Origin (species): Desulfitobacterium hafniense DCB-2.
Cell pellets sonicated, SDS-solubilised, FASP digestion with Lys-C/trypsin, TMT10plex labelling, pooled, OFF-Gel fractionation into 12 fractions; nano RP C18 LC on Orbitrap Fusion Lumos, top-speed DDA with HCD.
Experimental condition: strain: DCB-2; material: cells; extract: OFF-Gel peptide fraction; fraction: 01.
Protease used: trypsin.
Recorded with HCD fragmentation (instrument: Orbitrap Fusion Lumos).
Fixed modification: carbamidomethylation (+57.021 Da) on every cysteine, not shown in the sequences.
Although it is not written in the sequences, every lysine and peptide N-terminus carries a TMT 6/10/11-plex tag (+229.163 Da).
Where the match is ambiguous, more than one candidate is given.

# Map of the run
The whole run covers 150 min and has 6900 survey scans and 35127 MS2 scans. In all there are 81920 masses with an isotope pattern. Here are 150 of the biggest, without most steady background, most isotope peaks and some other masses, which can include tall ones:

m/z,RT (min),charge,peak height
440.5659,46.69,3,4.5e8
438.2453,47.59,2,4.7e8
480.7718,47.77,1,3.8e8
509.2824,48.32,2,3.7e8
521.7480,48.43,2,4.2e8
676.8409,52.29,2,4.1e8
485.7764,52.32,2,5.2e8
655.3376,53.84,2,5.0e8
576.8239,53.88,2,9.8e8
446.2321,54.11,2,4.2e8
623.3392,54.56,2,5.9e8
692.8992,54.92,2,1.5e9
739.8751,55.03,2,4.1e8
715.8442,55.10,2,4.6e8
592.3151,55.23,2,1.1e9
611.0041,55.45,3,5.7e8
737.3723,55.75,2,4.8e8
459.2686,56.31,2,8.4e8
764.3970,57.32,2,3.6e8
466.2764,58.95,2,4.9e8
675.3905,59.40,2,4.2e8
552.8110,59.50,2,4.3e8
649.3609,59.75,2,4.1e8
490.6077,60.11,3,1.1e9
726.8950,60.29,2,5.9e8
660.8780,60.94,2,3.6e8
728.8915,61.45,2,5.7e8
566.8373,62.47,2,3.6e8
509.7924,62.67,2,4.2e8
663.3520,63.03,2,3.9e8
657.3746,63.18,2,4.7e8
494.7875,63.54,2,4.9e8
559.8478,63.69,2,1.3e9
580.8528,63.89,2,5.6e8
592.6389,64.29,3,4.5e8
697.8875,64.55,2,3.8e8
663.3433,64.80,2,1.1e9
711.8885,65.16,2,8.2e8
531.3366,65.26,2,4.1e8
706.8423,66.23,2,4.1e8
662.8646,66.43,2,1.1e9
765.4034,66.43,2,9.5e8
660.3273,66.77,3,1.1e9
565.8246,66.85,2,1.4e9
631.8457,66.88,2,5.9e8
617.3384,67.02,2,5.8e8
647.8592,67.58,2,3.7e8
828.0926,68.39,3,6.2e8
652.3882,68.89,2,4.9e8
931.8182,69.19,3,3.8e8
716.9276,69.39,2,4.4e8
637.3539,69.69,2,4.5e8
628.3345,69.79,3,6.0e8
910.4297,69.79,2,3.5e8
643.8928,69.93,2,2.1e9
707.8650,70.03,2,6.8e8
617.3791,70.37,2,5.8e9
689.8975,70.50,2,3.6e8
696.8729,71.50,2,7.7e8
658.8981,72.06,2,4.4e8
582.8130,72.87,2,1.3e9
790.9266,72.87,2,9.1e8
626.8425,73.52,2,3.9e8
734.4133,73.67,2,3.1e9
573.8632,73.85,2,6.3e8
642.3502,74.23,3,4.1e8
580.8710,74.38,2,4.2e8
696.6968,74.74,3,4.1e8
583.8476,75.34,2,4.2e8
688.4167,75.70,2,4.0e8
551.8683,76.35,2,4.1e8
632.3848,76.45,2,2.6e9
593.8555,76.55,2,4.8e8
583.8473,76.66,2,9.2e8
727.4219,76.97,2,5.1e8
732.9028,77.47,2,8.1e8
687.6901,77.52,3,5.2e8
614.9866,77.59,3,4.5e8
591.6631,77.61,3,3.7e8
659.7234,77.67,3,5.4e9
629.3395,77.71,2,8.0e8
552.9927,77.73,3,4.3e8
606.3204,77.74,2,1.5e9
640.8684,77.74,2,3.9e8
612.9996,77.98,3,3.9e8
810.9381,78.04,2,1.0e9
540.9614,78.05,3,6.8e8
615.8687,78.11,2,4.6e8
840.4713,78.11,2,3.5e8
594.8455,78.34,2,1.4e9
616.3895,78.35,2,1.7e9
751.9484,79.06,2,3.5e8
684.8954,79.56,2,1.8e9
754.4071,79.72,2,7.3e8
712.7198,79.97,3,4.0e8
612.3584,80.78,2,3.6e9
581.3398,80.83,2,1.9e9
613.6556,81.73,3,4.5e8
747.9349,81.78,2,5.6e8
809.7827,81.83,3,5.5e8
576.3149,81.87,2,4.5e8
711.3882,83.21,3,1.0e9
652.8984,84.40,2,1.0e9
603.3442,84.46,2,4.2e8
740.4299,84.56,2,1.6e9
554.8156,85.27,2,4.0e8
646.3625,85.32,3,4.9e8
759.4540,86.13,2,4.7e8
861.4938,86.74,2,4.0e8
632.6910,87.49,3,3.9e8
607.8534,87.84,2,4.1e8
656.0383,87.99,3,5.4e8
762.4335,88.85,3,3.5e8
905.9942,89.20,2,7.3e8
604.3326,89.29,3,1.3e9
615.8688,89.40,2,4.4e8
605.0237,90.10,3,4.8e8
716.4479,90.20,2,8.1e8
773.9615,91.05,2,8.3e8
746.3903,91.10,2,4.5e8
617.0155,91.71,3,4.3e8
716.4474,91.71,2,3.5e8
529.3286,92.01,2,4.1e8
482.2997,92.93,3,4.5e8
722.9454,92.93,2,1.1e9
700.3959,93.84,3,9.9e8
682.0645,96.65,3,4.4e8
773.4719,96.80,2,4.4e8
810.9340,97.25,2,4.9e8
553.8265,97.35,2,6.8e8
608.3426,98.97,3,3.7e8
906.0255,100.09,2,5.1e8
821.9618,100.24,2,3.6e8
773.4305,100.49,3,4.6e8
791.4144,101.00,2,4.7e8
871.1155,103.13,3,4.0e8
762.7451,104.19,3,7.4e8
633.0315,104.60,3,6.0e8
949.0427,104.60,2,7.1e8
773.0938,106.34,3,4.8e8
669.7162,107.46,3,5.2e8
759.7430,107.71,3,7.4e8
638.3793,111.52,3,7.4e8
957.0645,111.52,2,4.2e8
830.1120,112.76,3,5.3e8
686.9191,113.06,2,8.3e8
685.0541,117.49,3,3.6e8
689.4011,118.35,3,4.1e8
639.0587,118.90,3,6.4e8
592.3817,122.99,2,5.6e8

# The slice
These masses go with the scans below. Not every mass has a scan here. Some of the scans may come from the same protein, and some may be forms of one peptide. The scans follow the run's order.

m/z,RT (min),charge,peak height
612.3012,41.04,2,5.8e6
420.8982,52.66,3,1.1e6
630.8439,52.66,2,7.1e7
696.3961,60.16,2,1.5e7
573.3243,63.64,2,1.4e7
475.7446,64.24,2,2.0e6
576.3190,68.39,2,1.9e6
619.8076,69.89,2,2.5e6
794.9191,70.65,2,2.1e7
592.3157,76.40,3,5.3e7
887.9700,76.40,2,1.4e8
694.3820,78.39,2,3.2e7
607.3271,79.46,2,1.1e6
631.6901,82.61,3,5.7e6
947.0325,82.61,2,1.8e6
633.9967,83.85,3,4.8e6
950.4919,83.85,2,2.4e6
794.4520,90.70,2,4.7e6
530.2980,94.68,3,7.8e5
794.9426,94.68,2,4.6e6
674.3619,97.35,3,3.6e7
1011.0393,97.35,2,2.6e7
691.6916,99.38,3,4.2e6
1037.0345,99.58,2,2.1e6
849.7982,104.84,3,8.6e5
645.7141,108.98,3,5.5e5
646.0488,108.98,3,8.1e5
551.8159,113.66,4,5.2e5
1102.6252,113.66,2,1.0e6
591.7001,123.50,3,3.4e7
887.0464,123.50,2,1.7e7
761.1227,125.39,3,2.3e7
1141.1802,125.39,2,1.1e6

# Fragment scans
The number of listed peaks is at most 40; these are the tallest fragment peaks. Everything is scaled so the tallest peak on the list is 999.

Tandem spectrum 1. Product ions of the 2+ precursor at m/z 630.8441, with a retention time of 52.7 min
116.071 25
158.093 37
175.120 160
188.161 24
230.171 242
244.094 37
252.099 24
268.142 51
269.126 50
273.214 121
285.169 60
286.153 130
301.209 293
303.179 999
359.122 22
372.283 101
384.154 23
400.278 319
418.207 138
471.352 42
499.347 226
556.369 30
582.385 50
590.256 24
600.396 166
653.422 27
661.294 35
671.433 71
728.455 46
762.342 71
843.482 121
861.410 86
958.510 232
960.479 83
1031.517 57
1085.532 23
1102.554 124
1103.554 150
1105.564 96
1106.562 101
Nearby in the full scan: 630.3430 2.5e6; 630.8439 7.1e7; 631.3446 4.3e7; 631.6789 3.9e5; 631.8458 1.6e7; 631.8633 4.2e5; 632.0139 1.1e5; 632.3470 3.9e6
Rank 1: AVVTAGDDQR (0.99)
Ions assigned: 303.179 is y2, 400.278 is b2, 301.209 is b1, 230.171 is cleaved tag, 958.510 is b8, 499.347 is b3, 600.396 is b4, 175.120 is y1, 418.207 is y3, 286.153 is y2-NH3, 273.214 is a1, 843.482 is b7, 372.283 is a2, 861.410 is y8, 960.479 is y9, 671.433 is b5, 762.342 is y7, 285.169 is y2-H2O, 582.385 is b4-H2O, 728.455 is b6, 471.352 is a3, 158.093 is y1-NH3, 244.094 is internal-DQ, 661.294 is y6, 653.422 is b5-H2O, 590.256 is y5, 359.122 is internal-DDQ

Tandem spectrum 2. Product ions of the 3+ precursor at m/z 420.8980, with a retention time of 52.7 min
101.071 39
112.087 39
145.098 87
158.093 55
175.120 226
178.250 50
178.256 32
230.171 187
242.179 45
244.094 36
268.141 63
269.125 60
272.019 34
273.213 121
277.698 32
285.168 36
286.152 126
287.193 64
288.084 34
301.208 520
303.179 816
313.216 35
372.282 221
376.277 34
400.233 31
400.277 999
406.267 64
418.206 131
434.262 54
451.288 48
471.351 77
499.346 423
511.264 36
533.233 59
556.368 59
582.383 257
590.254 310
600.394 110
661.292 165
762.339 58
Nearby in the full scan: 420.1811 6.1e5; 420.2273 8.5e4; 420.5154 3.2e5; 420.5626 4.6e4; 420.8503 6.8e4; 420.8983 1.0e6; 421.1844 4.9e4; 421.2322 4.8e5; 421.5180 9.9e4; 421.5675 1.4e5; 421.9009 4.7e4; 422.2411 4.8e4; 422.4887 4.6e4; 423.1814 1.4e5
Same neutral mass as scan 1, in a different charge state and at about the same time. Recurring here: that scan's b3, b4, y1, y2, y3, y5, y6 and y7.
Rank 1: AVVTAGDDQR (0.99)
Ions assigned: 400.277 is b2, 303.179 is y2, 301.208 is b1, 499.346 is b3, 590.254 is y5, 582.383 is b4-H2O, 175.120 is y1, 372.282 is a2, 230.171 is cleaved tag, 661.292 is y6, 418.206 is y3, 286.152 is y2-NH3, 273.213 is a1, 600.394 is b4, 471.351 is a3, 533.233 is y4, 762.339 is y7, 158.093 is y1-NH3, 101.071 is Imm-Q, 112.087 is Imm-R-NH3, 285.168 is y2-H2O, 244.094 is internal-DQ, 288.084 is internal-GDD

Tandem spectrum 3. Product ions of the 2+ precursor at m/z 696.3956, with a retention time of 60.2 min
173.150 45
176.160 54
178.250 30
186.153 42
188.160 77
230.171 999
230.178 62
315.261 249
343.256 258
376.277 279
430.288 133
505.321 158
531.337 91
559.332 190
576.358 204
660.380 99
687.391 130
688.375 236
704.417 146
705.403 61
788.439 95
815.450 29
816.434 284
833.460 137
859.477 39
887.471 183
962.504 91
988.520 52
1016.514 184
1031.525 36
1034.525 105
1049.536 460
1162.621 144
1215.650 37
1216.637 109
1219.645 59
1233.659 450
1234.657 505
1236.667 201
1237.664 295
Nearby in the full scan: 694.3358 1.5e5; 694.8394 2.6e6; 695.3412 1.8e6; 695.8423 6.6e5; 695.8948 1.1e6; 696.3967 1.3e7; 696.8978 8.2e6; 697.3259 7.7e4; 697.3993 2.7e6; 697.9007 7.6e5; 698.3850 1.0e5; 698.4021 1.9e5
Rank 1: ISEEQAEK (0.99)
Ions assigned: 230.171 is cleaved tag, 1049.536 is y7, 816.434 is b5, 376.277 is y1, 343.256 is b1, 315.261 is a1, 688.375 is b4, 576.358 is y3, 559.332 is b3, 1016.514 is b7, 887.471 is b6, 505.321 is y2, 704.417 is y4, 833.460 is y5, 430.288 is b2, 687.391 is prec-H2O^2+, 660.380 is a4, 788.439 is a5, 531.337 is a3, 962.504 is y6, 988.520 is a7, 859.477 is a6, 1031.525 is y7-H2O, 815.450 is y5-H2O

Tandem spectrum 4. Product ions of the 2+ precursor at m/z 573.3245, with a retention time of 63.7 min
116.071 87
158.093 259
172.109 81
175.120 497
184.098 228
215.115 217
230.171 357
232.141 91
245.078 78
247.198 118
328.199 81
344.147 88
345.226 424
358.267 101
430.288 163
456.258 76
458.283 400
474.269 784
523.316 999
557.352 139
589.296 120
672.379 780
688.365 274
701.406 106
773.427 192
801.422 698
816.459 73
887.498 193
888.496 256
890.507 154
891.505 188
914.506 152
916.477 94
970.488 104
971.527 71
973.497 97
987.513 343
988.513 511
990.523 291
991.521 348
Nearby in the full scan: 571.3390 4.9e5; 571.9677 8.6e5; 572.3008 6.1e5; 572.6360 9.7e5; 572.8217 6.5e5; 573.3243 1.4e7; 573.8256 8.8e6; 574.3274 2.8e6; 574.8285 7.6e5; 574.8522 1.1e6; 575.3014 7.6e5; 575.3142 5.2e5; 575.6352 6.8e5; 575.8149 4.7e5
Rank 1: DLVDEAVR (0.99)
Ions assigned: 474.269 is y4, 672.379 is b4, 801.422 is b5, 175.120 is y1, 345.226 is y3, 458.283 is b2, 230.171 is cleaved tag, 688.365 is y6, 158.093 is y1-NH3, 773.427 is a5, 430.288 is a2, 557.352 is b3, 589.296 is y5, 344.147 is internal-VDE, 328.199 is y3-NH3, 245.078 is internal-DE, 456.258 is y4-H2O, 971.527 is b7

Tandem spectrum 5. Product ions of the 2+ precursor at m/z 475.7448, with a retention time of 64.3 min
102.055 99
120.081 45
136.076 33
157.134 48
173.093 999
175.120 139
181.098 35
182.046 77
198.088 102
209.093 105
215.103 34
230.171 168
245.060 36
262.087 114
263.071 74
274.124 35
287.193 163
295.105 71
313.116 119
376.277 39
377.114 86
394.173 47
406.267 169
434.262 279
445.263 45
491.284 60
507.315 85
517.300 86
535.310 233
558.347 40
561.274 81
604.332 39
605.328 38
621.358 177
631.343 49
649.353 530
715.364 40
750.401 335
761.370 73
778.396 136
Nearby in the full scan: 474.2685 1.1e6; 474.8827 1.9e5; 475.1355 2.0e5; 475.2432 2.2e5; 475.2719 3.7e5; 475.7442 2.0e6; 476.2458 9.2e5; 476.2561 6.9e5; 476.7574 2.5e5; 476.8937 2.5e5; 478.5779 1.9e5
Rank 1: GFTNEPG (0.95)
Ions assigned: 173.093 is y2, 649.353 is b4, 750.401 is a5, 434.262 is b2, 535.310 is b3, 621.358 is a4, 406.267 is a2, 230.171 is cleaved tag, 287.193 is b1, 778.396 is b5, 102.055 is Imm-E, 517.300 is b3-H2O, 507.315 is a3, 761.370 is b5-NH3, 631.343 is b4-H2O, 120.081 is Imm-F

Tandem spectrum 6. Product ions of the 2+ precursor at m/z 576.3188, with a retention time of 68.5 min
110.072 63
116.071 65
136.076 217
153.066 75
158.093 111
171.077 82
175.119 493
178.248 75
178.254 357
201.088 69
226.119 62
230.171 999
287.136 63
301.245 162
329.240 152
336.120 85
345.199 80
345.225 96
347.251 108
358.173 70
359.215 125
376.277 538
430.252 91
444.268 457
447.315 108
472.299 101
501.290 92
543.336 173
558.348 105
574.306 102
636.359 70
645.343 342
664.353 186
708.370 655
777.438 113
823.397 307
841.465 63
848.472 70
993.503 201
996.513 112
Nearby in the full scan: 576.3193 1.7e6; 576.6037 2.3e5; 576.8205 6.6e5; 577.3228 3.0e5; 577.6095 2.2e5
Rank 1: VN(deam)GYLAER (0.99)
Ions assigned: 230.171 is cleaved tag, 708.370 is y6, 175.119 is y1, 444.268 is b2, 823.397 is y7, 136.076 is Imm-Y, 664.353 is b4, 301.245 is a1, 329.240 is b1, 777.438 is b5, 158.093 is y1-NH3, 501.290 is b3, 336.120 is internal-N(deam)GY, 358.173 is y3-NH3, 848.472 is b6, 636.359 is a4, 201.088 is internal-AE, 287.136 is y2-NH3

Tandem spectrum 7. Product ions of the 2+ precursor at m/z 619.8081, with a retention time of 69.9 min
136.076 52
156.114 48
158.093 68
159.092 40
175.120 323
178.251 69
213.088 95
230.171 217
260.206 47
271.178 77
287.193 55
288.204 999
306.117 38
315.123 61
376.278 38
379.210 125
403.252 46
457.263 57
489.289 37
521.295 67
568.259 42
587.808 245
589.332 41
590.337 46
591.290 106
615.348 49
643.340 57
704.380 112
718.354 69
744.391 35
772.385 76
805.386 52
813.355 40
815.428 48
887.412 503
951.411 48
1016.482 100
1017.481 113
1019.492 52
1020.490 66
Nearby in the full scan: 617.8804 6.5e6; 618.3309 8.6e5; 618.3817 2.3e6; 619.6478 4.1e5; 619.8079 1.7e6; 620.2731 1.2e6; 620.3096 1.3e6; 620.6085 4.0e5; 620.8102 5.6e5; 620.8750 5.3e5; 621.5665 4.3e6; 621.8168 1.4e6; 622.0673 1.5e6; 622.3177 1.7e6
Rank 1: GM(ox)SWEDIR (0.99)
Ions assigned: 288.204 is y2, 887.412 is b6-CH4SO, 175.120 is y1, 587.808 is prec-CH4SO^2+, 230.171 is cleaved tag, 271.178 is y2-NH3, 772.385 is b5-CH4SO, 718.354 is y5, 158.093 is y1-NH3, 457.263 is b3-CH4SO, 643.340 is b4-CH4SO, 287.193 is b1, 805.386 is y6, 951.411 is b6, 159.092 is Imm-W

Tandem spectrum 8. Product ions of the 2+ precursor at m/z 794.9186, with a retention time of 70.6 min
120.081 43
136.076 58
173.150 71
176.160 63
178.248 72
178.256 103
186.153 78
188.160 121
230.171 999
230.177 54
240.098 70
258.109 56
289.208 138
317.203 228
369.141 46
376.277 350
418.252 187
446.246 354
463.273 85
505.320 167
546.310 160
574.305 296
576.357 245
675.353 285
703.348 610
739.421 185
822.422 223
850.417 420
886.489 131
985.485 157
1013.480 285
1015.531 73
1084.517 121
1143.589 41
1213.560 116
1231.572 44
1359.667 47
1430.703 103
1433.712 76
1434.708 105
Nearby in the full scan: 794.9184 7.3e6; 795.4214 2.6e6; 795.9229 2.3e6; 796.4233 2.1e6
Rank 1: SEQEFYAEK (0.99)
Ions assigned: 230.171 is cleaved tag, 703.348 is b4, 850.417 is b5, 446.246 is b2, 376.277 is y1, 574.305 is b3, 675.353 is a4, 1013.480 is b6, 576.357 is y3, 317.203 is b1, 822.422 is a5, 418.252 is a2, 739.421 is y4, 505.320 is y2, 546.310 is a3, 985.485 is a6, 289.208 is a1, 886.489 is y5, 1084.517 is b7, 1213.560 is b8, 1015.531 is y6, 240.098 is internal-EQ-H2O, 136.076 is Imm-Y, 258.109 is internal-EQ, 120.081 is Imm-F, 1143.589 is y7

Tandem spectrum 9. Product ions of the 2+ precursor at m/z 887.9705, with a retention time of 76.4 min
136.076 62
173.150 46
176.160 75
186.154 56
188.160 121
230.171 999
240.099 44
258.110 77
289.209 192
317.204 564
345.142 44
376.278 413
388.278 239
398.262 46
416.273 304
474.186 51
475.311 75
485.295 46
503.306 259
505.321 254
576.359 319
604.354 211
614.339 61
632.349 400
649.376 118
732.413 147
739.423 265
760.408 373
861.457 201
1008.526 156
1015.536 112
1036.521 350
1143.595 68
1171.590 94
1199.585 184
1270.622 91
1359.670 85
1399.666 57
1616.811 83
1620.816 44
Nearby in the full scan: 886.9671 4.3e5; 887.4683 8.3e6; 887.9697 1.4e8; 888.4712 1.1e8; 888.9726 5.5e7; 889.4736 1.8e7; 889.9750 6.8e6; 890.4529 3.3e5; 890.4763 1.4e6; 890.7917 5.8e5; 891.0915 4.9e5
Against scan 8, this peptide measures about 186.10 Da heavier. Shared peaks include that scan's b1, y1, y2, y3, y4, y6 and y7. Moved by the same mass: that scan's b2 to 632.349 (b4 here), b3 to 760.408 (b5 here), b5 to 1036.521 (b7 here), b6 to 1199.585 (b8 here), b7 to 1270.622 (b9 here).
Rank 1: SVSEQEFYAEK (0.99)
Ions assigned: 230.171 is cleaved tag, 317.204 is b1, 376.278 is y1, 632.349 is b4, 760.408 is b5, 1036.521 is b7, 576.359 is y3, 416.273 is b2, 739.423 is y4, 503.306 is b3, 505.321 is y2, 388.278 is a2, 604.354 is a4, 289.209 is a1, 1199.585 is b8, 1008.526 is a7, 732.413 is a5, 1015.536 is y6, 1171.590 is a8, 1270.622 is b9, 1359.670 is y9, 258.110 is internal-EQ, 475.311 is a3, 1143.595 is y7, 136.076 is Imm-Y, 614.339 is b4-H2O, 1399.666 is b10, 474.186 is internal-SEQE, 485.295 is b3-H2O, 398.262 is b2-H2O, 345.142 is internal-SEQ, 240.099 is internal-EQ-H2O

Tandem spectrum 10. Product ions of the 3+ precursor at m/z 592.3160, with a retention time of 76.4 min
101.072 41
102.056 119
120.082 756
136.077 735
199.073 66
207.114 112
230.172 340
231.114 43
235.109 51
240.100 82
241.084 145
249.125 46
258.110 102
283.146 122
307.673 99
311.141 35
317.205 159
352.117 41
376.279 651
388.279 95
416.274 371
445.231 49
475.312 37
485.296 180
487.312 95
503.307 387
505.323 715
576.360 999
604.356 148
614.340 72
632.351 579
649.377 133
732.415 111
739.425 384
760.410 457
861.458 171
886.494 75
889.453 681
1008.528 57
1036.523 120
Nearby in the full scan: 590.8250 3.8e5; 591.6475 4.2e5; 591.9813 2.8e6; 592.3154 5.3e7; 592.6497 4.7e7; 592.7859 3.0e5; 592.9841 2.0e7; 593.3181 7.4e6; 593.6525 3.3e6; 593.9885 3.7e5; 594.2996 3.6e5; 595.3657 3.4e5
The same neutral mass as scan 9, in a different charge state and at about the same time. Shared peaks include that scan's b3, b4, b5, b7, y1, y2, y3 and y4.
Rank 1: SVSEQEFYAEK (0.99)
Ions assigned: 576.360 is y3, 120.082 is Imm-F, 136.077 is Imm-Y, 505.323 is y2, 889.453 is b6, 376.279 is y1, 632.351 is b4, 760.410 is b5, 503.307 is b3, 739.425 is y4, 416.274 is b2, 230.172 is cleaved tag, 485.296 is b3-H2O, 861.458 is a6, 317.205 is b1, 604.356 is a4, 283.146 is internal-FY-CO, 1036.523 is b7, 102.056 is Imm-E, 207.114 is internal-YA-CO, 732.415 is a5, 258.110 is internal-EQ, 388.279 is a2, 487.312 is y2-H2O, 240.100 is internal-EQ-H2O, 886.494 is y5, 614.340 is b4-H2O, 1008.528 is a7, 235.109 is internal-YA, 101.072 is Imm-Q, 475.312 is a3, 311.141 is internal-FY

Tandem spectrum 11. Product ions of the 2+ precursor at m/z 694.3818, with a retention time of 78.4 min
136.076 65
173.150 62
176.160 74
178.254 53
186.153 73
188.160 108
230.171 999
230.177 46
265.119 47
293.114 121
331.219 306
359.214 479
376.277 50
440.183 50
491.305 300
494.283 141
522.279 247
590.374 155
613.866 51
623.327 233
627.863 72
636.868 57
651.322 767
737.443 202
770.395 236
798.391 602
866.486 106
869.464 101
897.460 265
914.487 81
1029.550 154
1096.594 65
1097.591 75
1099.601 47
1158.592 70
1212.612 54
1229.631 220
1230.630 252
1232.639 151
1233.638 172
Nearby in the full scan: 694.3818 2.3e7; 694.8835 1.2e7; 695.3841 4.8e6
Rank 1: EYEFVKD (0.99)
Ions assigned: 230.171 is cleaved tag, 651.322 is b3, 798.391 is b4, 359.214 is b1, 331.219 is a1, 491.305 is y2, 897.460 is b5, 522.279 is b2, 770.395 is a4, 623.327 is a3, 737.443 is y4, 590.374 is y3, 1029.550 is y6, 494.283 is a2, 293.114 is internal-YE, 866.486 is y5, 869.464 is a5, 627.863 is b6^2+, 136.076 is Imm-Y, 440.183 is internal-YEF, 265.119 is internal-YE-CO

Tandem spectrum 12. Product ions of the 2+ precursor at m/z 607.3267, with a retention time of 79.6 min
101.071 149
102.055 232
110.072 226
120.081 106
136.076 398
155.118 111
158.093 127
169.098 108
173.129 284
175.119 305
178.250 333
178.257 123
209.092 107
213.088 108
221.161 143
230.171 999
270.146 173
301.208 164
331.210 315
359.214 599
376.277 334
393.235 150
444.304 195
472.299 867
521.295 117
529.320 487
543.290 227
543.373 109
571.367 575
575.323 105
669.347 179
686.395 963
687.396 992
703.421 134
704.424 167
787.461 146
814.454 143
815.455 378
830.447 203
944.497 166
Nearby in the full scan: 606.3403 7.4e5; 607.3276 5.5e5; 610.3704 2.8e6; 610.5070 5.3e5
Rank 1: YFEVDGVR (0.90)
Ions assigned: 230.171 is cleaved tag, 136.076 is Imm-Y, 331.210 is y3, 175.119 is y1, 102.055 is Imm-E, 669.347 is b3, 393.235 is b1, 158.093 is y1-NH3, 120.081 is Imm-F

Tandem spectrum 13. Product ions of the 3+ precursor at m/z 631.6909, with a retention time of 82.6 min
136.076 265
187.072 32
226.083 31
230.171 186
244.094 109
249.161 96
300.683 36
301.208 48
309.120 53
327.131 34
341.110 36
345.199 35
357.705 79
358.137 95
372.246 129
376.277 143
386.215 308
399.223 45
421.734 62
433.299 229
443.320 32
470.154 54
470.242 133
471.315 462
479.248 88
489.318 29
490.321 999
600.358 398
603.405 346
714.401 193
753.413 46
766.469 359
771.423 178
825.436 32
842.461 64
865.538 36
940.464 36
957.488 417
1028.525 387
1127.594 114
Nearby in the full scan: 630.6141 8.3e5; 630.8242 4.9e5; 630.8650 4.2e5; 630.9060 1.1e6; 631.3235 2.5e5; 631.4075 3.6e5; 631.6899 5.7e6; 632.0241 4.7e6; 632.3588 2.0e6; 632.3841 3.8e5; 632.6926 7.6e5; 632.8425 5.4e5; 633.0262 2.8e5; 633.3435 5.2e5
Rank 1: AAVENGADAVYLGGK (0.99)
Ions assigned: 490.321 is y3, 471.315 is b3, 957.488 is b8, 600.358 is b4, 1028.525 is b9, 766.469 is y5, 603.405 is y4, 136.076 is Imm-Y, 433.299 is y2, 714.401 is b5, 230.171 is cleaved tag, 771.423 is b6, 376.277 is y1, 372.246 is b2, 1127.594 is b10, 244.094 is internal-EN, 358.137 is internal-NGAD, 842.461 is b7, 301.208 is b1, 753.413 is b6-H2O, 865.538 is y6, 940.464 is b8-NH3, 825.436 is b7-NH3, 187.072 is internal-AD, 443.320 is a3, 226.083 is internal-EN-H2O

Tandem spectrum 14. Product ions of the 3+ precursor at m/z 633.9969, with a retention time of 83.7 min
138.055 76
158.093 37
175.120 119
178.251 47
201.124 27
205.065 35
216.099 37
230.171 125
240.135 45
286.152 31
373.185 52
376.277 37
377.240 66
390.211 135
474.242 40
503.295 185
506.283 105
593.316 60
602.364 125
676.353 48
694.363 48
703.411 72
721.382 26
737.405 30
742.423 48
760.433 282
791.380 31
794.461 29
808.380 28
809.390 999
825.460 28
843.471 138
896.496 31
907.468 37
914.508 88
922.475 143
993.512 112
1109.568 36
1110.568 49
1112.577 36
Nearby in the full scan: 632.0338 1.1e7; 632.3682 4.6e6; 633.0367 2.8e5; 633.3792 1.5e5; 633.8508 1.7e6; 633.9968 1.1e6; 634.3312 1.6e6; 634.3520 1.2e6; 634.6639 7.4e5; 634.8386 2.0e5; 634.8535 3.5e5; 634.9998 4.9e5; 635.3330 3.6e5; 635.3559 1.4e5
Rank 1: FESTDIAM(ox)GTVISQR (0.99)
Ions assigned: 809.390 is b5, 760.433 is y7, 503.295 is y4, 922.475 is b6, 843.471 is y8-CH4SO, 390.211 is y3, 602.364 is y5, 230.171 is cleaved tag, 175.120 is y1, 993.512 is b7, 506.283 is b2, 914.508 is y9-CH4SO, 703.411 is y6, 377.240 is b1, 593.316 is b3, 373.185 is y3-NH3, 694.363 is b4, 742.423 is y7-H2O, 676.353 is b4-H2O, 216.099 is internal-SQ, 158.093 is y1-NH3, 907.468 is y8, 205.065 is internal-M(ox)G, 286.152 is y2-NH3, 791.380 is b5-H2O, 201.124 is internal-TV

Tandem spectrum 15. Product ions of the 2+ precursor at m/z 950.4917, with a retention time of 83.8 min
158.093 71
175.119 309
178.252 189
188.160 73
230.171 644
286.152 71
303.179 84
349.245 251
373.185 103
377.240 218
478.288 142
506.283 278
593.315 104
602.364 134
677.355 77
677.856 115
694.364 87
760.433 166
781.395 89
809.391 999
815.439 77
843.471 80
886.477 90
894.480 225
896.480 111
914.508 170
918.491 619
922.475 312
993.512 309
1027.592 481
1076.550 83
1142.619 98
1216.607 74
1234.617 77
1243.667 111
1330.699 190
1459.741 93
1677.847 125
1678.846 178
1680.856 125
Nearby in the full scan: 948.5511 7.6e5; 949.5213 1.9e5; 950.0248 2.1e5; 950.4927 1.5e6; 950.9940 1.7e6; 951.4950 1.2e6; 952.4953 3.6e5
Same neutral mass as scan 14, in a different charge state and at about the same time. The peaks in common include that scan's b3, b4, b5, b6, b7, y1, y5 and y7.
Rank 1: FESTDIAM(ox)GTVISQR (0.99)
Ions assigned: 809.391 is b5, 230.171 is cleaved tag, 918.491 is prec-CH4SO^2+, 1027.592 is y10-CH4SO, 922.475 is b6, 175.119 is y1, 993.512 is b7, 506.283 is b2, 349.245 is a1, 894.480 is a6, 377.240 is b1, 1330.699 is y13-CH4SO, 914.508 is y9-CH4SO, 760.433 is y7, 478.288 is a2, 602.364 is y5, 1243.667 is y12-CH4SO, 593.315 is b3, 373.185 is y3-NH3, 1142.619 is y11-CH4SO, 1459.741 is y14-CH4SO, 781.395 is a5, 694.364 is b4, 303.179 is y2, 1076.550 is b8-CH4SO, 843.471 is y8-CH4SO, 1234.617 is b10-CH4SO, 158.093 is y1-NH3, 286.152 is y2-NH3

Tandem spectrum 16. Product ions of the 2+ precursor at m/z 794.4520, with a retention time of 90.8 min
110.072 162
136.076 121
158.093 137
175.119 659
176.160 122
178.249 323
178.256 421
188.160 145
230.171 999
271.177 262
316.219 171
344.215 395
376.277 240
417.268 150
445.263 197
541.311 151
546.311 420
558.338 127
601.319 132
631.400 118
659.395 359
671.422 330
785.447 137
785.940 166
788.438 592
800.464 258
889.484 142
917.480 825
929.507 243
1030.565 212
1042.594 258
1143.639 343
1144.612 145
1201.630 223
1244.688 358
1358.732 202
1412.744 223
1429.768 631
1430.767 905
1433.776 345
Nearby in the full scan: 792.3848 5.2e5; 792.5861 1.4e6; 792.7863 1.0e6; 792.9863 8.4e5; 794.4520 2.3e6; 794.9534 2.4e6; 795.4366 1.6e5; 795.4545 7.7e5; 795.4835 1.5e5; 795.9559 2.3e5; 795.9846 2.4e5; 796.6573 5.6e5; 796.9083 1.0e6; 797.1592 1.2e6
Rank 1: NTTIEELNGVLR (0.99)
Ions assigned: 230.171 is cleaved tag, 917.480 is b6, 175.119 is y1, 788.438 is b5, 546.311 is b3, 344.215 is b1, 659.395 is b4, 1244.688 is y11, 1143.639 is y10, 671.422 is y6, 271.177 is y2-NH3, 800.464 is y7, 1042.594 is y9, 929.507 is y8, 1201.630 is b9, 1030.565 is b7, 445.263 is b2, 316.219 is a1, 785.940 is prec-NH3^2+, 541.311 is y5-NH3, 417.268 is a2, 1144.612 is b8, 889.484 is a6, 158.093 is y1-NH3, 785.447 is prec-H2O^2+, 558.338 is y5, 631.400 is a4

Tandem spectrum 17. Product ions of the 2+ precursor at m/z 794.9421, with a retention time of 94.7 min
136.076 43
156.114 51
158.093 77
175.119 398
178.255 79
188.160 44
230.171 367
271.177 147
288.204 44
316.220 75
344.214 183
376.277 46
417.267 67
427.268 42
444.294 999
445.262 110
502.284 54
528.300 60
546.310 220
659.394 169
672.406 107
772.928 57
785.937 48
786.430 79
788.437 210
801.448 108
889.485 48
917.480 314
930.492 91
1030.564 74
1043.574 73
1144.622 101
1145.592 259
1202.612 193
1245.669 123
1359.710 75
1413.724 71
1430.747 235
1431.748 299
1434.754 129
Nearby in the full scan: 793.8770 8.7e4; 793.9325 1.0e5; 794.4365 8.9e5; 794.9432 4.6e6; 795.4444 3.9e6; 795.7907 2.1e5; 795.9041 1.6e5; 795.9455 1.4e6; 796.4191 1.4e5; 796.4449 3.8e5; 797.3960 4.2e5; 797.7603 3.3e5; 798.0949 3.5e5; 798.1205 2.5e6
Relative to scan 16, this peptide measures about 0.98 Da heavier. Recurring here: scan 16's b1, b2, b3, b4, b5, b6, b7 and y1. Moved by the same mass: that scan's b8 to 1145.592, b9 to 1202.612, y6 to 672.406, y7 to 801.448, y8 to 930.492.
Rank 1: NTTIEELN(deam)GVLR (0.99)
Ions assigned: 444.294 is y4, 175.119 is y1, 230.171 is cleaved tag, 917.480 is b6, 1145.592 is b8, 546.310 is b3, 788.437 is b5, 1202.612 is b9, 344.214 is b1, 659.394 is b4, 271.177 is y2-NH3, 1245.669 is y11, 445.262 is b2, 801.448 is y7, 672.406 is y6, 1144.622 is y10, 930.492 is y8, 786.430 is prec-NH3^2+, 158.093 is y1-NH3, 316.220 is a1, 1030.564 is b7, 1043.574 is y9, 417.267 is a2, 528.300 is b3-H2O, 889.485 is a6, 785.937 is prec-H2O^2+, 288.204 is y2, 427.268 is y4-NH3

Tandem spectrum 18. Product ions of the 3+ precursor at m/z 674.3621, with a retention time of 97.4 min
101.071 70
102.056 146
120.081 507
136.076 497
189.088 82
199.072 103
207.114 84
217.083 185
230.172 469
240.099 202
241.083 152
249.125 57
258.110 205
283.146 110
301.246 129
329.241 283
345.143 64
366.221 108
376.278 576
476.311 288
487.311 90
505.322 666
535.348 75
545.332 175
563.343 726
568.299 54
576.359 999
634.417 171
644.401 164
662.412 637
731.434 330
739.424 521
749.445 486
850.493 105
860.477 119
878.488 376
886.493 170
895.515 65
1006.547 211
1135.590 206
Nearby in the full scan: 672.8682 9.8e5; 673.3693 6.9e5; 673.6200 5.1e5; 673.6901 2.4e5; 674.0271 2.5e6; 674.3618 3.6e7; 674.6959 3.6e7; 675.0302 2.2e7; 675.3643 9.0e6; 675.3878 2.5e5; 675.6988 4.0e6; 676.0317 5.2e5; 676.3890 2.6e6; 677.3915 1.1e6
Against scan 9, this peptide measures about 246.14 Da heavier. Recurring here: that scan's y1, y2, y3 and y4. Moved by the same mass: that scan's b1 to 563.343 (b3 here), b2 to 662.412 (b4 here), b3 to 749.445 (b5 here), b4 to 878.488 (b6 here), b5 to 1006.547 (b7 here).
Rank 1: VFSVSEQEFYAEK (0.99)
Ions assigned: 576.359 is y3, 563.343 is b3, 505.322 is y2, 662.412 is b4, 376.278 is y1, 739.424 is y4, 120.081 is Imm-F, 136.076 is Imm-Y, 749.445 is b5, 230.172 is cleaved tag, 878.488 is b6, 731.434 is b5-H2O, 476.311 is b2, 329.241 is b1, 1006.547 is b7, 1135.590 is b8, 258.110 is internal-EQ, 240.099 is internal-EQ-H2O, 217.083 is internal-SE, 545.332 is b3-H2O, 634.417 is a4, 886.493 is y5, 644.401 is b4-H2O, 102.056 is Imm-E, 301.246 is a1, 860.477 is b6-H2O, 850.493 is a6, 199.072 is internal-SE-H2O, 487.311 is y2-H2O, 189.088 is internal-SE-CO, 535.348 is a3, 101.071 is Imm-Q, 345.143 is internal-SEQ

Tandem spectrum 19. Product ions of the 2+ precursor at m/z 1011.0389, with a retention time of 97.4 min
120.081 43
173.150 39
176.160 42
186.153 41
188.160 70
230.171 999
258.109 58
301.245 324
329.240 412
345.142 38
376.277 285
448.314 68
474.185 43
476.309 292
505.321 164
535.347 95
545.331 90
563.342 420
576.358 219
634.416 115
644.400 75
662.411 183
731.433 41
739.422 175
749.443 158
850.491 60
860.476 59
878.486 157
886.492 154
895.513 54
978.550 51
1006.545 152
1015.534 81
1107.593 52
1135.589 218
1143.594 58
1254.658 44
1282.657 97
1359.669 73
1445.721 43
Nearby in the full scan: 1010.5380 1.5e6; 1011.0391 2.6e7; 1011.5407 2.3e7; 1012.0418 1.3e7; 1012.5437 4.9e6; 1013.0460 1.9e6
The same neutral mass as scan 18, in a different charge state and at about the same time. Recurring here: scan 18's b6, b7, b8, y1, y2, y3, y4 and y5.
Rank 1: VFSVSEQEFYAEK (0.99)
Ions assigned: 230.171 is cleaved tag, 563.342 is b3, 329.240 is b1, 301.245 is a1, 476.309 is b2, 376.277 is y1, 576.358 is y3, 1135.589 is b8, 662.411 is b4, 739.422 is y4, 505.321 is y2, 749.443 is b5, 878.486 is b6, 886.492 is y5, 1006.545 is b7, 634.416 is a4, 1282.657 is b9, 535.347 is a3, 545.331 is b3-H2O, 1015.534 is y6, 644.400 is b4-H2O, 1359.669 is y9, 448.314 is a2, 850.491 is a6, 860.476 is b6-H2O, 1143.594 is y7, 258.109 is internal-EQ, 1107.593 is a8, 978.550 is a7, 1254.658 is a9, 1445.721 is b10, 474.185 is internal-SEQE, 120.081 is Imm-F, 731.433 is b5-H2O, 345.142 is internal-SEQ

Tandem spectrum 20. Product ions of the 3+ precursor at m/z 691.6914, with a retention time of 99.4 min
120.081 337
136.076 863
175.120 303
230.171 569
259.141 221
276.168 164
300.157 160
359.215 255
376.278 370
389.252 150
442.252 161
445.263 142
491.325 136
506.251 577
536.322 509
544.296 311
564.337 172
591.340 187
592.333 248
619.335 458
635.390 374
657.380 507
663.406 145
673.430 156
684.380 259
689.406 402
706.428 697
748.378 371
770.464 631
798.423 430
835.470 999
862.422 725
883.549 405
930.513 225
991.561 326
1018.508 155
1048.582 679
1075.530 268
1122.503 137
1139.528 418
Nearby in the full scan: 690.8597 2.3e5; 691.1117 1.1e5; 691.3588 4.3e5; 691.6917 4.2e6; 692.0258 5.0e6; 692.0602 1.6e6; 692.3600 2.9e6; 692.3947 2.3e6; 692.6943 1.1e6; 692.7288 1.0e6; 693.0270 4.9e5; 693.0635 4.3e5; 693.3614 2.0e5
Rank 1: EM(ox)LENYGGVEAVFITR (0.99)
Ions assigned: 835.470 is y7, 136.076 is Imm-Y, 862.422 is b5, 706.428 is y6, 1048.582 is y10, 506.251 is b2, 230.171 is cleaved tag, 536.322 is y4, 619.335 is b3, 798.423 is b5-CH4SO, 1139.528 is b8, 689.406 is y6-NH3, 635.390 is y5, 748.378 is b4, 120.081 is Imm-F, 991.561 is y9, 175.120 is y1, 1075.530 is b8-CH4SO, 684.380 is b4-CH4SO, 359.215 is b1, 259.141 is y2-NH3, 591.340 is a3, 276.168 is y2, 442.252 is b2-CH4SO, 300.157 is internal-VEA, 1018.508 is b7-CH4SO, 389.252 is y3, 1122.503 is b8-NH3

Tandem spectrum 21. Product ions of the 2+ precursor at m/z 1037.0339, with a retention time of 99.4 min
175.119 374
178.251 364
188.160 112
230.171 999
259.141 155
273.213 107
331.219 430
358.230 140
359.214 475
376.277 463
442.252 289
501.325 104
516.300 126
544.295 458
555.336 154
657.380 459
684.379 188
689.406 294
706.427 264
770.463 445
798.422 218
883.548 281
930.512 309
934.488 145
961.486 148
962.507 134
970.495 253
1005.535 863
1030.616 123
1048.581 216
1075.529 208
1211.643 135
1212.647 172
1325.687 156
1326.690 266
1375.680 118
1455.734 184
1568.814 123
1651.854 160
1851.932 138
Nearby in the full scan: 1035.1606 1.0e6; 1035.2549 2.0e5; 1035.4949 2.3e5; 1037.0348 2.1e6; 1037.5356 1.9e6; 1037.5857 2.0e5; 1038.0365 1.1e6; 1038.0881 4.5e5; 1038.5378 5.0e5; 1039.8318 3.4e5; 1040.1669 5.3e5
The same neutral mass as scan 20, at another charge and at about the same time. Shared peaks include that scan's b1, y1, y6 and y10.
Rank 1: EM(ox)LENYGGVEAVFITR (0.90)
Ions assigned: 230.171 is cleaved tag, 359.214 is b1, 331.219 is a1, 175.119 is y1, 689.406 is y6-NH3, 442.252 is b2-CH4SO, 706.427 is y6, 798.422 is b5-CH4SO, 1048.581 is y10, 1075.529 is b8-CH4SO, 684.379 is b4-CH4SO, 1212.647 is y11 isotope, 1325.687 is y12, 259.141 is y2-NH3, 555.336 is b3-CH4SO, 961.486 is b6-CH4SO, 1211.643 is y11

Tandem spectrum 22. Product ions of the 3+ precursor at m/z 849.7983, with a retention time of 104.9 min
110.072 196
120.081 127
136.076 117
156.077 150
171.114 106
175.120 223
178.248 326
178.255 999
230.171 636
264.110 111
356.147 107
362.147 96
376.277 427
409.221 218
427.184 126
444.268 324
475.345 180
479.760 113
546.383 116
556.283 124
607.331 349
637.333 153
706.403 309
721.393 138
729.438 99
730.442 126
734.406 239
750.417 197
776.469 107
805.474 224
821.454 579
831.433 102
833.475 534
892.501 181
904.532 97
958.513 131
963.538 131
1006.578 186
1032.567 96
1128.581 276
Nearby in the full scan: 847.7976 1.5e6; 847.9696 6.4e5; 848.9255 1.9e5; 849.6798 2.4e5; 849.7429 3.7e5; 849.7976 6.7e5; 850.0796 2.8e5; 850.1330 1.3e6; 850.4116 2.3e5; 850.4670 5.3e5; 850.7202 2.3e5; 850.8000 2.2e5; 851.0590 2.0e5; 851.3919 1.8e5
Rank 1: AW(kyn)SGVVPEEALAEAQTEAVK (0.35)
Ions assigned: 230.171 is cleaved tag, 833.475 is b6, 376.277 is y1, 734.406 is b5, 805.474 is a6, 475.345 is y2, 546.383 is y3, 776.469 is y5, 904.532 is y6

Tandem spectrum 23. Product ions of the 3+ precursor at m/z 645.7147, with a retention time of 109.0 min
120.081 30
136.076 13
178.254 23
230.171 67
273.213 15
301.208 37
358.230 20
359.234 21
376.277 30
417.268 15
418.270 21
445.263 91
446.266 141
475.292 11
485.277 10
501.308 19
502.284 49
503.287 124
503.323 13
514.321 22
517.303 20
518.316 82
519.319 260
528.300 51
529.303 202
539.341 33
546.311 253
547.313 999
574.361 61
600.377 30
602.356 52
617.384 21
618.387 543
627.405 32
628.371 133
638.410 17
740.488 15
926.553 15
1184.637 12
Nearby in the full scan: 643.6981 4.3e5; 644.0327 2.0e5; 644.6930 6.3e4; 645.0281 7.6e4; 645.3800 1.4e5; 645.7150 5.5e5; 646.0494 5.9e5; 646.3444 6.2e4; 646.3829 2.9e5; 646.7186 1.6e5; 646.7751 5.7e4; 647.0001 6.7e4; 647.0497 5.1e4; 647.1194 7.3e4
Rank 1: GLNLLADEEIVYK (0.90)
Ions assigned: 230.171 is cleaved tag, 539.341 is y2, 627.405 is b4, 376.277 is y1, 514.321 is b3, 638.410 is y3, 926.553 is b7, 740.488 is b5, 136.076 is Imm-Y, 1184.637 is b9

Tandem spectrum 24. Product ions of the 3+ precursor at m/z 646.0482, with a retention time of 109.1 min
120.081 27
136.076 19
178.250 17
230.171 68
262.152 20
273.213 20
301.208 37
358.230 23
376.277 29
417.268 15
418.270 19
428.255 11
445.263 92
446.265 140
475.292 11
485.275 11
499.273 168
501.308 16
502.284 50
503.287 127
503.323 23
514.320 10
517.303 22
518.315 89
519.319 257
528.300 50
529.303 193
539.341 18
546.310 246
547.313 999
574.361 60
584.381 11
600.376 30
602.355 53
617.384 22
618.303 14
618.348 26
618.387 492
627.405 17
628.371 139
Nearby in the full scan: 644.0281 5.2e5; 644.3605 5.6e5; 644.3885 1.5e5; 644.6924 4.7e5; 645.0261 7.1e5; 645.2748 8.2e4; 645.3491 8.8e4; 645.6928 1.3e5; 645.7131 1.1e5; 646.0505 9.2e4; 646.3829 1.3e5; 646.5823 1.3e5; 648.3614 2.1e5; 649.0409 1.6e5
Rank 1: GLNLLADEEIVYK selected as M+1 (0.45)
Ions assigned: 230.171 is cleaved tag, 376.277 is y1, 136.076 is Imm-Y, 539.341 is y2, 627.405 is b4, 514.320 is b3

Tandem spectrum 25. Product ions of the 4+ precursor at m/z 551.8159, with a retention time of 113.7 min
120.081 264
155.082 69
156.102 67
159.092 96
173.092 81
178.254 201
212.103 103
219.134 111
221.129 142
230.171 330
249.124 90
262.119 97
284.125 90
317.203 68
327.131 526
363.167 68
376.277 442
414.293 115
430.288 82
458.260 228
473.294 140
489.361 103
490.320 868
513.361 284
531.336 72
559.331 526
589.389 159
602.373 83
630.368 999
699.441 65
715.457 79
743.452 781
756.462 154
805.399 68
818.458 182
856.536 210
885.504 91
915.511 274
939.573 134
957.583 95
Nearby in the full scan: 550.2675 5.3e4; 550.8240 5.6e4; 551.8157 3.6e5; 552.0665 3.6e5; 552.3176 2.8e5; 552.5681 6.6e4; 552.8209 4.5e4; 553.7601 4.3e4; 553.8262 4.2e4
Rank 1: SLEALLTFNAPGGDVNK (0.99)
Ions assigned: 630.368 is b4, 490.320 is y2, 743.452 is b5, 327.131 is internal-PGGD, 559.331 is b3, 376.277 is y1, 230.171 is cleaved tag, 915.511 is y7, 120.081 is Imm-F, 458.260 is y7^2+, 856.536 is b6, 818.458 is y6, 589.389 is y3, 221.129 is internal-TF-CO, 473.294 is y2-NH3, 939.573 is b7-H2O, 212.103 is internal-PGG, 262.119 is internal-FN, 957.583 is b7, 249.124 is internal-TF, 602.373 is a4, 430.288 is b2, 715.457 is a5, 531.336 is a3, 155.082 is internal-PG, 317.203 is b1, 363.167 is internal-TFN

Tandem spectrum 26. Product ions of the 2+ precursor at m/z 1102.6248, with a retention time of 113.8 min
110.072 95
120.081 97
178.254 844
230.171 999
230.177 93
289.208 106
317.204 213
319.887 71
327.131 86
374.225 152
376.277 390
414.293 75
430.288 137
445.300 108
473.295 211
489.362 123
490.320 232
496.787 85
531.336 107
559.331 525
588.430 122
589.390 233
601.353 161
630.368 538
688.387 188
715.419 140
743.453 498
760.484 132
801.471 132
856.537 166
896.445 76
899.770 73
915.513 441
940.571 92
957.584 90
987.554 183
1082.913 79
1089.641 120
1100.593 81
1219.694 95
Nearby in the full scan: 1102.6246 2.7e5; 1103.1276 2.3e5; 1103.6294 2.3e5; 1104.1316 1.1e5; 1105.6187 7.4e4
Same neutral mass as scan 25, in a different charge state and at about the same time. Shared peaks include scan 25's b4, b5, b6, b7, y1, y2, y3 and y7.
Rank 1: SLEALLTFNAPGGDVNK (0.99)
Ions assigned: 230.171 is cleaved tag, 630.368 is b4, 559.331 is b3, 743.453 is b5, 915.513 is y7, 376.277 is y1, 589.390 is y3, 490.320 is y2, 317.204 is b1, 473.295 is y2-NH3, 856.537 is b6, 430.288 is b2, 531.336 is a3, 289.208 is a1, 120.081 is Imm-F, 957.584 is b7, 327.131 is internal-PGGD, 1100.593 is y9

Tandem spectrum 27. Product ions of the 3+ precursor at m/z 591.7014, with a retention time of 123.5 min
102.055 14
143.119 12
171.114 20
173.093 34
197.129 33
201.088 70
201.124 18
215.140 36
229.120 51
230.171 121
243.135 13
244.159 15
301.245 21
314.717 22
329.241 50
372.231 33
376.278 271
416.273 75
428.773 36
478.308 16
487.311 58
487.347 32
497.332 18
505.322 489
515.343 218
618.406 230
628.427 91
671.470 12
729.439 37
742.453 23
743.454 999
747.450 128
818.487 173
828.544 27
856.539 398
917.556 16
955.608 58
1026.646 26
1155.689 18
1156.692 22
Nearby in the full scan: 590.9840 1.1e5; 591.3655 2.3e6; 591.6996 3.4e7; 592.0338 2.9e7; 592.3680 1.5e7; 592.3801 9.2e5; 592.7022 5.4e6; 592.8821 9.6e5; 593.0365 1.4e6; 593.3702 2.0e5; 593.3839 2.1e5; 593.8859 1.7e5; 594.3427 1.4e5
Rank 1: VSVIDLVAEIEK (0.99)
Ions assigned: 743.454 is b5, 505.322 is y2, 856.539 is b6, 376.278 is y1, 618.406 is y3, 515.343 is b3, 818.487 is y5, 747.450 is y4, 230.171 is cleaved tag, 628.427 is b4, 416.273 is b2, 201.088 is internal-AE, 955.608 is b7, 487.311 is y2-H2O, 229.120 is internal-ID, 329.241 is b1, 729.439 is y4-H2O, 215.140 is internal-EI-CO, 173.093 is internal-AE-CO, 487.347 is a3, 828.544 is a6, 1026.646 is b8, 1156.692 is b9 isotope, 301.245 is a1, 171.114 is internal-VA, 201.124 is internal-ID-CO, 1155.689 is b9, 497.332 is b3-H2O, 917.556 is y6, 244.159 is y2-H2O^2+, 102.055 is Imm-E, 243.135 is internal-EI, 143.119 is internal-VA-CO

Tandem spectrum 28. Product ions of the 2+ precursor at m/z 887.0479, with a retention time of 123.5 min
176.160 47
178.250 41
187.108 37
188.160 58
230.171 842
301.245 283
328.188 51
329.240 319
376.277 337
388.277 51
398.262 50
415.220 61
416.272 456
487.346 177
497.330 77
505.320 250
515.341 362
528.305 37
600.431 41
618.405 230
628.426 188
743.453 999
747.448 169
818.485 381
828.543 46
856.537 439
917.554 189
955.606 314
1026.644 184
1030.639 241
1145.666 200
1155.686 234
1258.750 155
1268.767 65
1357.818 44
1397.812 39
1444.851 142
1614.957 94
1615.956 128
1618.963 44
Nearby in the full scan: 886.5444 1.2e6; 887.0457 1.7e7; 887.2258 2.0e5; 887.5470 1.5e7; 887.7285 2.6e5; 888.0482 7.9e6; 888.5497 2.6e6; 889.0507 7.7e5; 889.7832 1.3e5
Same neutral mass as scan 27, at another charge and at about the same time. Recurring here: that scan's b8, b9, y1, y2, y3, y4, y5 and y6.
Rank 1: VSVIDLVAEIEK (0.99)
Ions assigned: 743.453 is b5, 230.171 is cleaved tag, 416.272 is b2, 856.537 is b6, 818.485 is y5, 515.341 is b3, 376.277 is y1, 329.240 is b1, 955.606 is b7, 301.245 is a1, 505.320 is y2, 1030.639 is y7, 1155.686 is b9, 618.405 is y3, 1145.666 is y8, 917.554 is y6, 628.426 is b4, 1026.644 is b8, 487.346 is a3, 747.448 is y4, 1258.750 is y9, 1444.851 is y11, 497.330 is b3-H2O, 1268.767 is b10, 415.220 is internal-SVID, 388.277 is a2, 328.188 is internal-VID, 398.262 is b2-H2O, 828.543 is a6, 1357.818 is y10, 600.431 is a4, 1397.812 is b11, 187.108 is internal-SV

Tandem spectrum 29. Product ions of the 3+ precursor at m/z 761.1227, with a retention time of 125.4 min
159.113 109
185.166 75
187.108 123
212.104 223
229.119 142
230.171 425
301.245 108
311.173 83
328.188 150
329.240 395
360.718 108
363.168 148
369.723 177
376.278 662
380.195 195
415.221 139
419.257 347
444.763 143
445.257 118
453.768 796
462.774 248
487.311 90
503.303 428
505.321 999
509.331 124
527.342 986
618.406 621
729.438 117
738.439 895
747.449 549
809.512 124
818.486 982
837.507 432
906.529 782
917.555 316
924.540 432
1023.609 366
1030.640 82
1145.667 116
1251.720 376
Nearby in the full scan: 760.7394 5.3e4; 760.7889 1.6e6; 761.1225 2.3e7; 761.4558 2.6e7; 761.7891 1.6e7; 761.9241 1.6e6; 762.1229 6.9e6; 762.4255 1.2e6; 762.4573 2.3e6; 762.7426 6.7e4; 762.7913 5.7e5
Compared with scan 27, this peptide measures about 508.26 Da heavier. The peaks in common include that scan's b1, y1, y2, y3, y4, y5 and y6. Shifted by that mass: scan 27's b2 to 924.540 (b7 here), b3 to 1023.609 (b8 here), b5 to 1251.720 (b10 here).
Rank 1: VPTPNVSVIDLVAEIEK (0.99)
Ions assigned: 505.321 is y2, 527.342 is b3, 818.486 is y5, 738.439 is b5, 906.529 is b7-H2O, 376.278 is y1, 618.406 is y3, 747.449 is y4, 837.507 is b6, 924.540 is b7, 230.171 is cleaved tag, 329.240 is b1, 1251.720 is b10, 1023.609 is b8, 917.555 is y6, 212.104 is internal-PN, 328.188 is internal-VID, 229.119 is internal-ID, 415.221 is internal-SVID, 509.331 is b3-H2O, 809.512 is a6, 187.108 is internal-VS, 729.438 is y4-H2O, 1145.667 is y8, 159.113 is internal-VS-CO, 301.245 is a1, 487.311 is y2-H2O, 311.173 is internal-PNV, 1030.640 is y7

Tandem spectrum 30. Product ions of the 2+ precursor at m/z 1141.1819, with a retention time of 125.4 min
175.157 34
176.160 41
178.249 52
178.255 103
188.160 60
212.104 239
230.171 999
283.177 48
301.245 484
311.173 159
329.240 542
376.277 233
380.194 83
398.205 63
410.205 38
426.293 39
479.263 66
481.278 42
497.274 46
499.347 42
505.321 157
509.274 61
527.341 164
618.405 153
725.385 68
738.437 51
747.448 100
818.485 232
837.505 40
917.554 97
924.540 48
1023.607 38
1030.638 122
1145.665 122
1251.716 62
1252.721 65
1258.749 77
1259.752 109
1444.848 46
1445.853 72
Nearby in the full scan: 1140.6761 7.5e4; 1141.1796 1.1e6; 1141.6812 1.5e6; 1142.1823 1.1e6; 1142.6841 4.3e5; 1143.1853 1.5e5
Same neutral mass as scan 29, at another charge and at about the same time. The peaks in common include that scan's y1, y2, y3, y4, y5, y6, y7 and y8.
Rank 1: VPTPNVSVIDLVAEIEK (0.99)
Ions assigned: 230.171 is cleaved tag, 329.240 is b1, 301.245 is a1, 212.104 is internal-PN, 376.277 is y1, 818.485 is y5, 527.341 is b3, 311.173 is internal-PNV, 505.321 is y2, 618.405 is y3, 1145.665 is y8, 1030.638 is y7, 1259.752 is y9 isotope, 747.448 is y4, 917.554 is y6, 1258.749 is y9, 1445.853 is b12-H2O, 1252.721 is b10 isotope, 398.205 is internal-PNVS, 1251.716 is b10, 509.274 is internal-PTPNV, 738.437 is b5, 924.540 is b7, 1444.848 is y11, 497.274 is internal-PNVSV, 499.347 is a3, 837.505 is b6, 426.293 is b2, 410.205 is internal-PTPN, 1023.607 is b8

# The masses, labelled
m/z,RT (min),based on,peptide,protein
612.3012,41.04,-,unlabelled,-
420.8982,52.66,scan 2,AVVTAGDDQR,FAD:protein FMN transferase (B8FP26)
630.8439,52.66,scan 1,AVVTAGDDQR,FAD:protein FMN transferase (B8FP26)
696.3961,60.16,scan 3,ISEEQAEK,Peptidase U32 (B8G0M8)
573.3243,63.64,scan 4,DLVDEAVR,"Transcriptional regulator, GntR family (B8G0S3)"
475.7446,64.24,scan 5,GFTNEPG,Uncharacterized protein (B8G0T0)
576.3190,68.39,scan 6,VN(deam)GYLAER,Peptidase U32 (B8G0M8)
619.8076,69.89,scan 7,GM(ox)SWEDIR,Peptidase U32 (B8G0M8)
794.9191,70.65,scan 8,SEQEFYAEK,Uncharacterized protein (B8G0T0)
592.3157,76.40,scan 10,SVSEQEFYAEK,Uncharacterized protein (B8G0T0)
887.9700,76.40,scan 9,SVSEQEFYAEK,Uncharacterized protein (B8G0T0)
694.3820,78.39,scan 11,EYEFVKD,FAD:protein FMN transferase (B8FP26)
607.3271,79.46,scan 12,YFEVDGVR,FAD:protein FMN transferase (B8FP26)
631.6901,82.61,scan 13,AAVENGADAVYLGGK,Peptidase U32 (B8G0M8)
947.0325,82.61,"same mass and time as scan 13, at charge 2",AAVENGADAVYLGGK,Peptidase U32 (B8G0M8)
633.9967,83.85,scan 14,FESTDIAM(ox)GTVISQR,FAD:protein FMN transferase (B8FP26)
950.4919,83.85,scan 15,FESTDIAM(ox)GTVISQR,FAD:protein FMN transferase (B8FP26)
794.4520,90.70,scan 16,NTTIEELNGVLR,Glyceraldehyde-3-phosphate dehydrogenase (B8FX86)
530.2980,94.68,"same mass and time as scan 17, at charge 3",NTTIEELN(deam)GVLR,Glyceraldehyde-3-phosphate dehydrogenase (B8FX86)
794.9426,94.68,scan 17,NTTIEELN(deam)GVLR,Glyceraldehyde-3-phosphate dehydrogenase (B8FX86)
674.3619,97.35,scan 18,VFSVSEQEFYAEK,Uncharacterized protein (B8G0T0)
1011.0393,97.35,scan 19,VFSVSEQEFYAEK,Uncharacterized protein (B8G0T0)
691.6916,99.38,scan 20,EM(ox)LENYGGVEAVFITR,FAD:protein FMN transferase (B8FP26)
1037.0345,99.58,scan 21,EM(ox)LENYGGVEAVFITR,FAD:protein FMN transferase (B8FP26)
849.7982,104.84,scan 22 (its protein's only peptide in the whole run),AW(kyn)SGVVPEEALAEAQTEAVK (only a guess),"Extracellular solute-binding protein family 1 (B8FYW6), if the peptide is right (rests on one peptide)"
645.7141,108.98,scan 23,GLNLLADEEIVYK,"Transcriptional regulator, GntR family (B8G0S3)"
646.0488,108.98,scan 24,GLNLLADEEIVYK selected as M+1 (only a guess),"Transcriptional regulator, GntR family (B8G0S3), if the peptide is right"
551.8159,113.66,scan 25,SLEALLTFNAPGGDVNK,FAD:protein FMN transferase (B8FP26)
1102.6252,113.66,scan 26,SLEALLTFNAPGGDVNK,FAD:protein FMN transferase (B8FP26)
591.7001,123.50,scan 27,VSVIDLVAEIEK,Glyceraldehyde-3-phosphate dehydrogenase (B8FX86)
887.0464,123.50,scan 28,VSVIDLVAEIEK,Glyceraldehyde-3-phosphate dehydrogenase (B8FX86)
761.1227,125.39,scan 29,VPTPNVSVIDLVAEIEK,Glyceraldehyde-3-phosphate dehydrogenase (B8FX86)
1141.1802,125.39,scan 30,VPTPNVSVIDLVAEIEK,Glyceraldehyde-3-phosphate dehydrogenase (B8FX86)

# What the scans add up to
- Scans 1, 2, 11, 12, 14, 15, 20, 21, 25 and 26: 6 peptides of FAD:protein FMN transferase (Dhaf_1499, B8FP26). These scans cover residues 64-78, 97-113, 273-290, 337-352 and 374-380 of its 380 residues.
- Scans 3, 6, 7 and 13: 4 peptides of Peptidase U32 (Dhaf_0229, B8G0M8). These scans cover residues 26-40, 609-616 and 842-857 of its 872 residues.
- Scans 4 and 23: 2 peptides of Transcriptional regulator, GntR family (Dhaf_0274, B8G0S3). These scans cover residues 57-69 and 100-107 of its 141 residues. Scan 24 may belong here too.
- Scans 5, 8, 9, 10, 18 and 19: 4 peptides of Uncharacterized protein (Dhaf_0281, B8G0T0). These scans cover residues 17-36 of its 99 residues.
- Scans 16, 17, 27, 28, 29 and 30: 3 peptides of Glyceraldehyde-3-phosphate dehydrogenase (Dhaf_2781, B8FX86). These scans cover residues 234-262 of its 334 residues.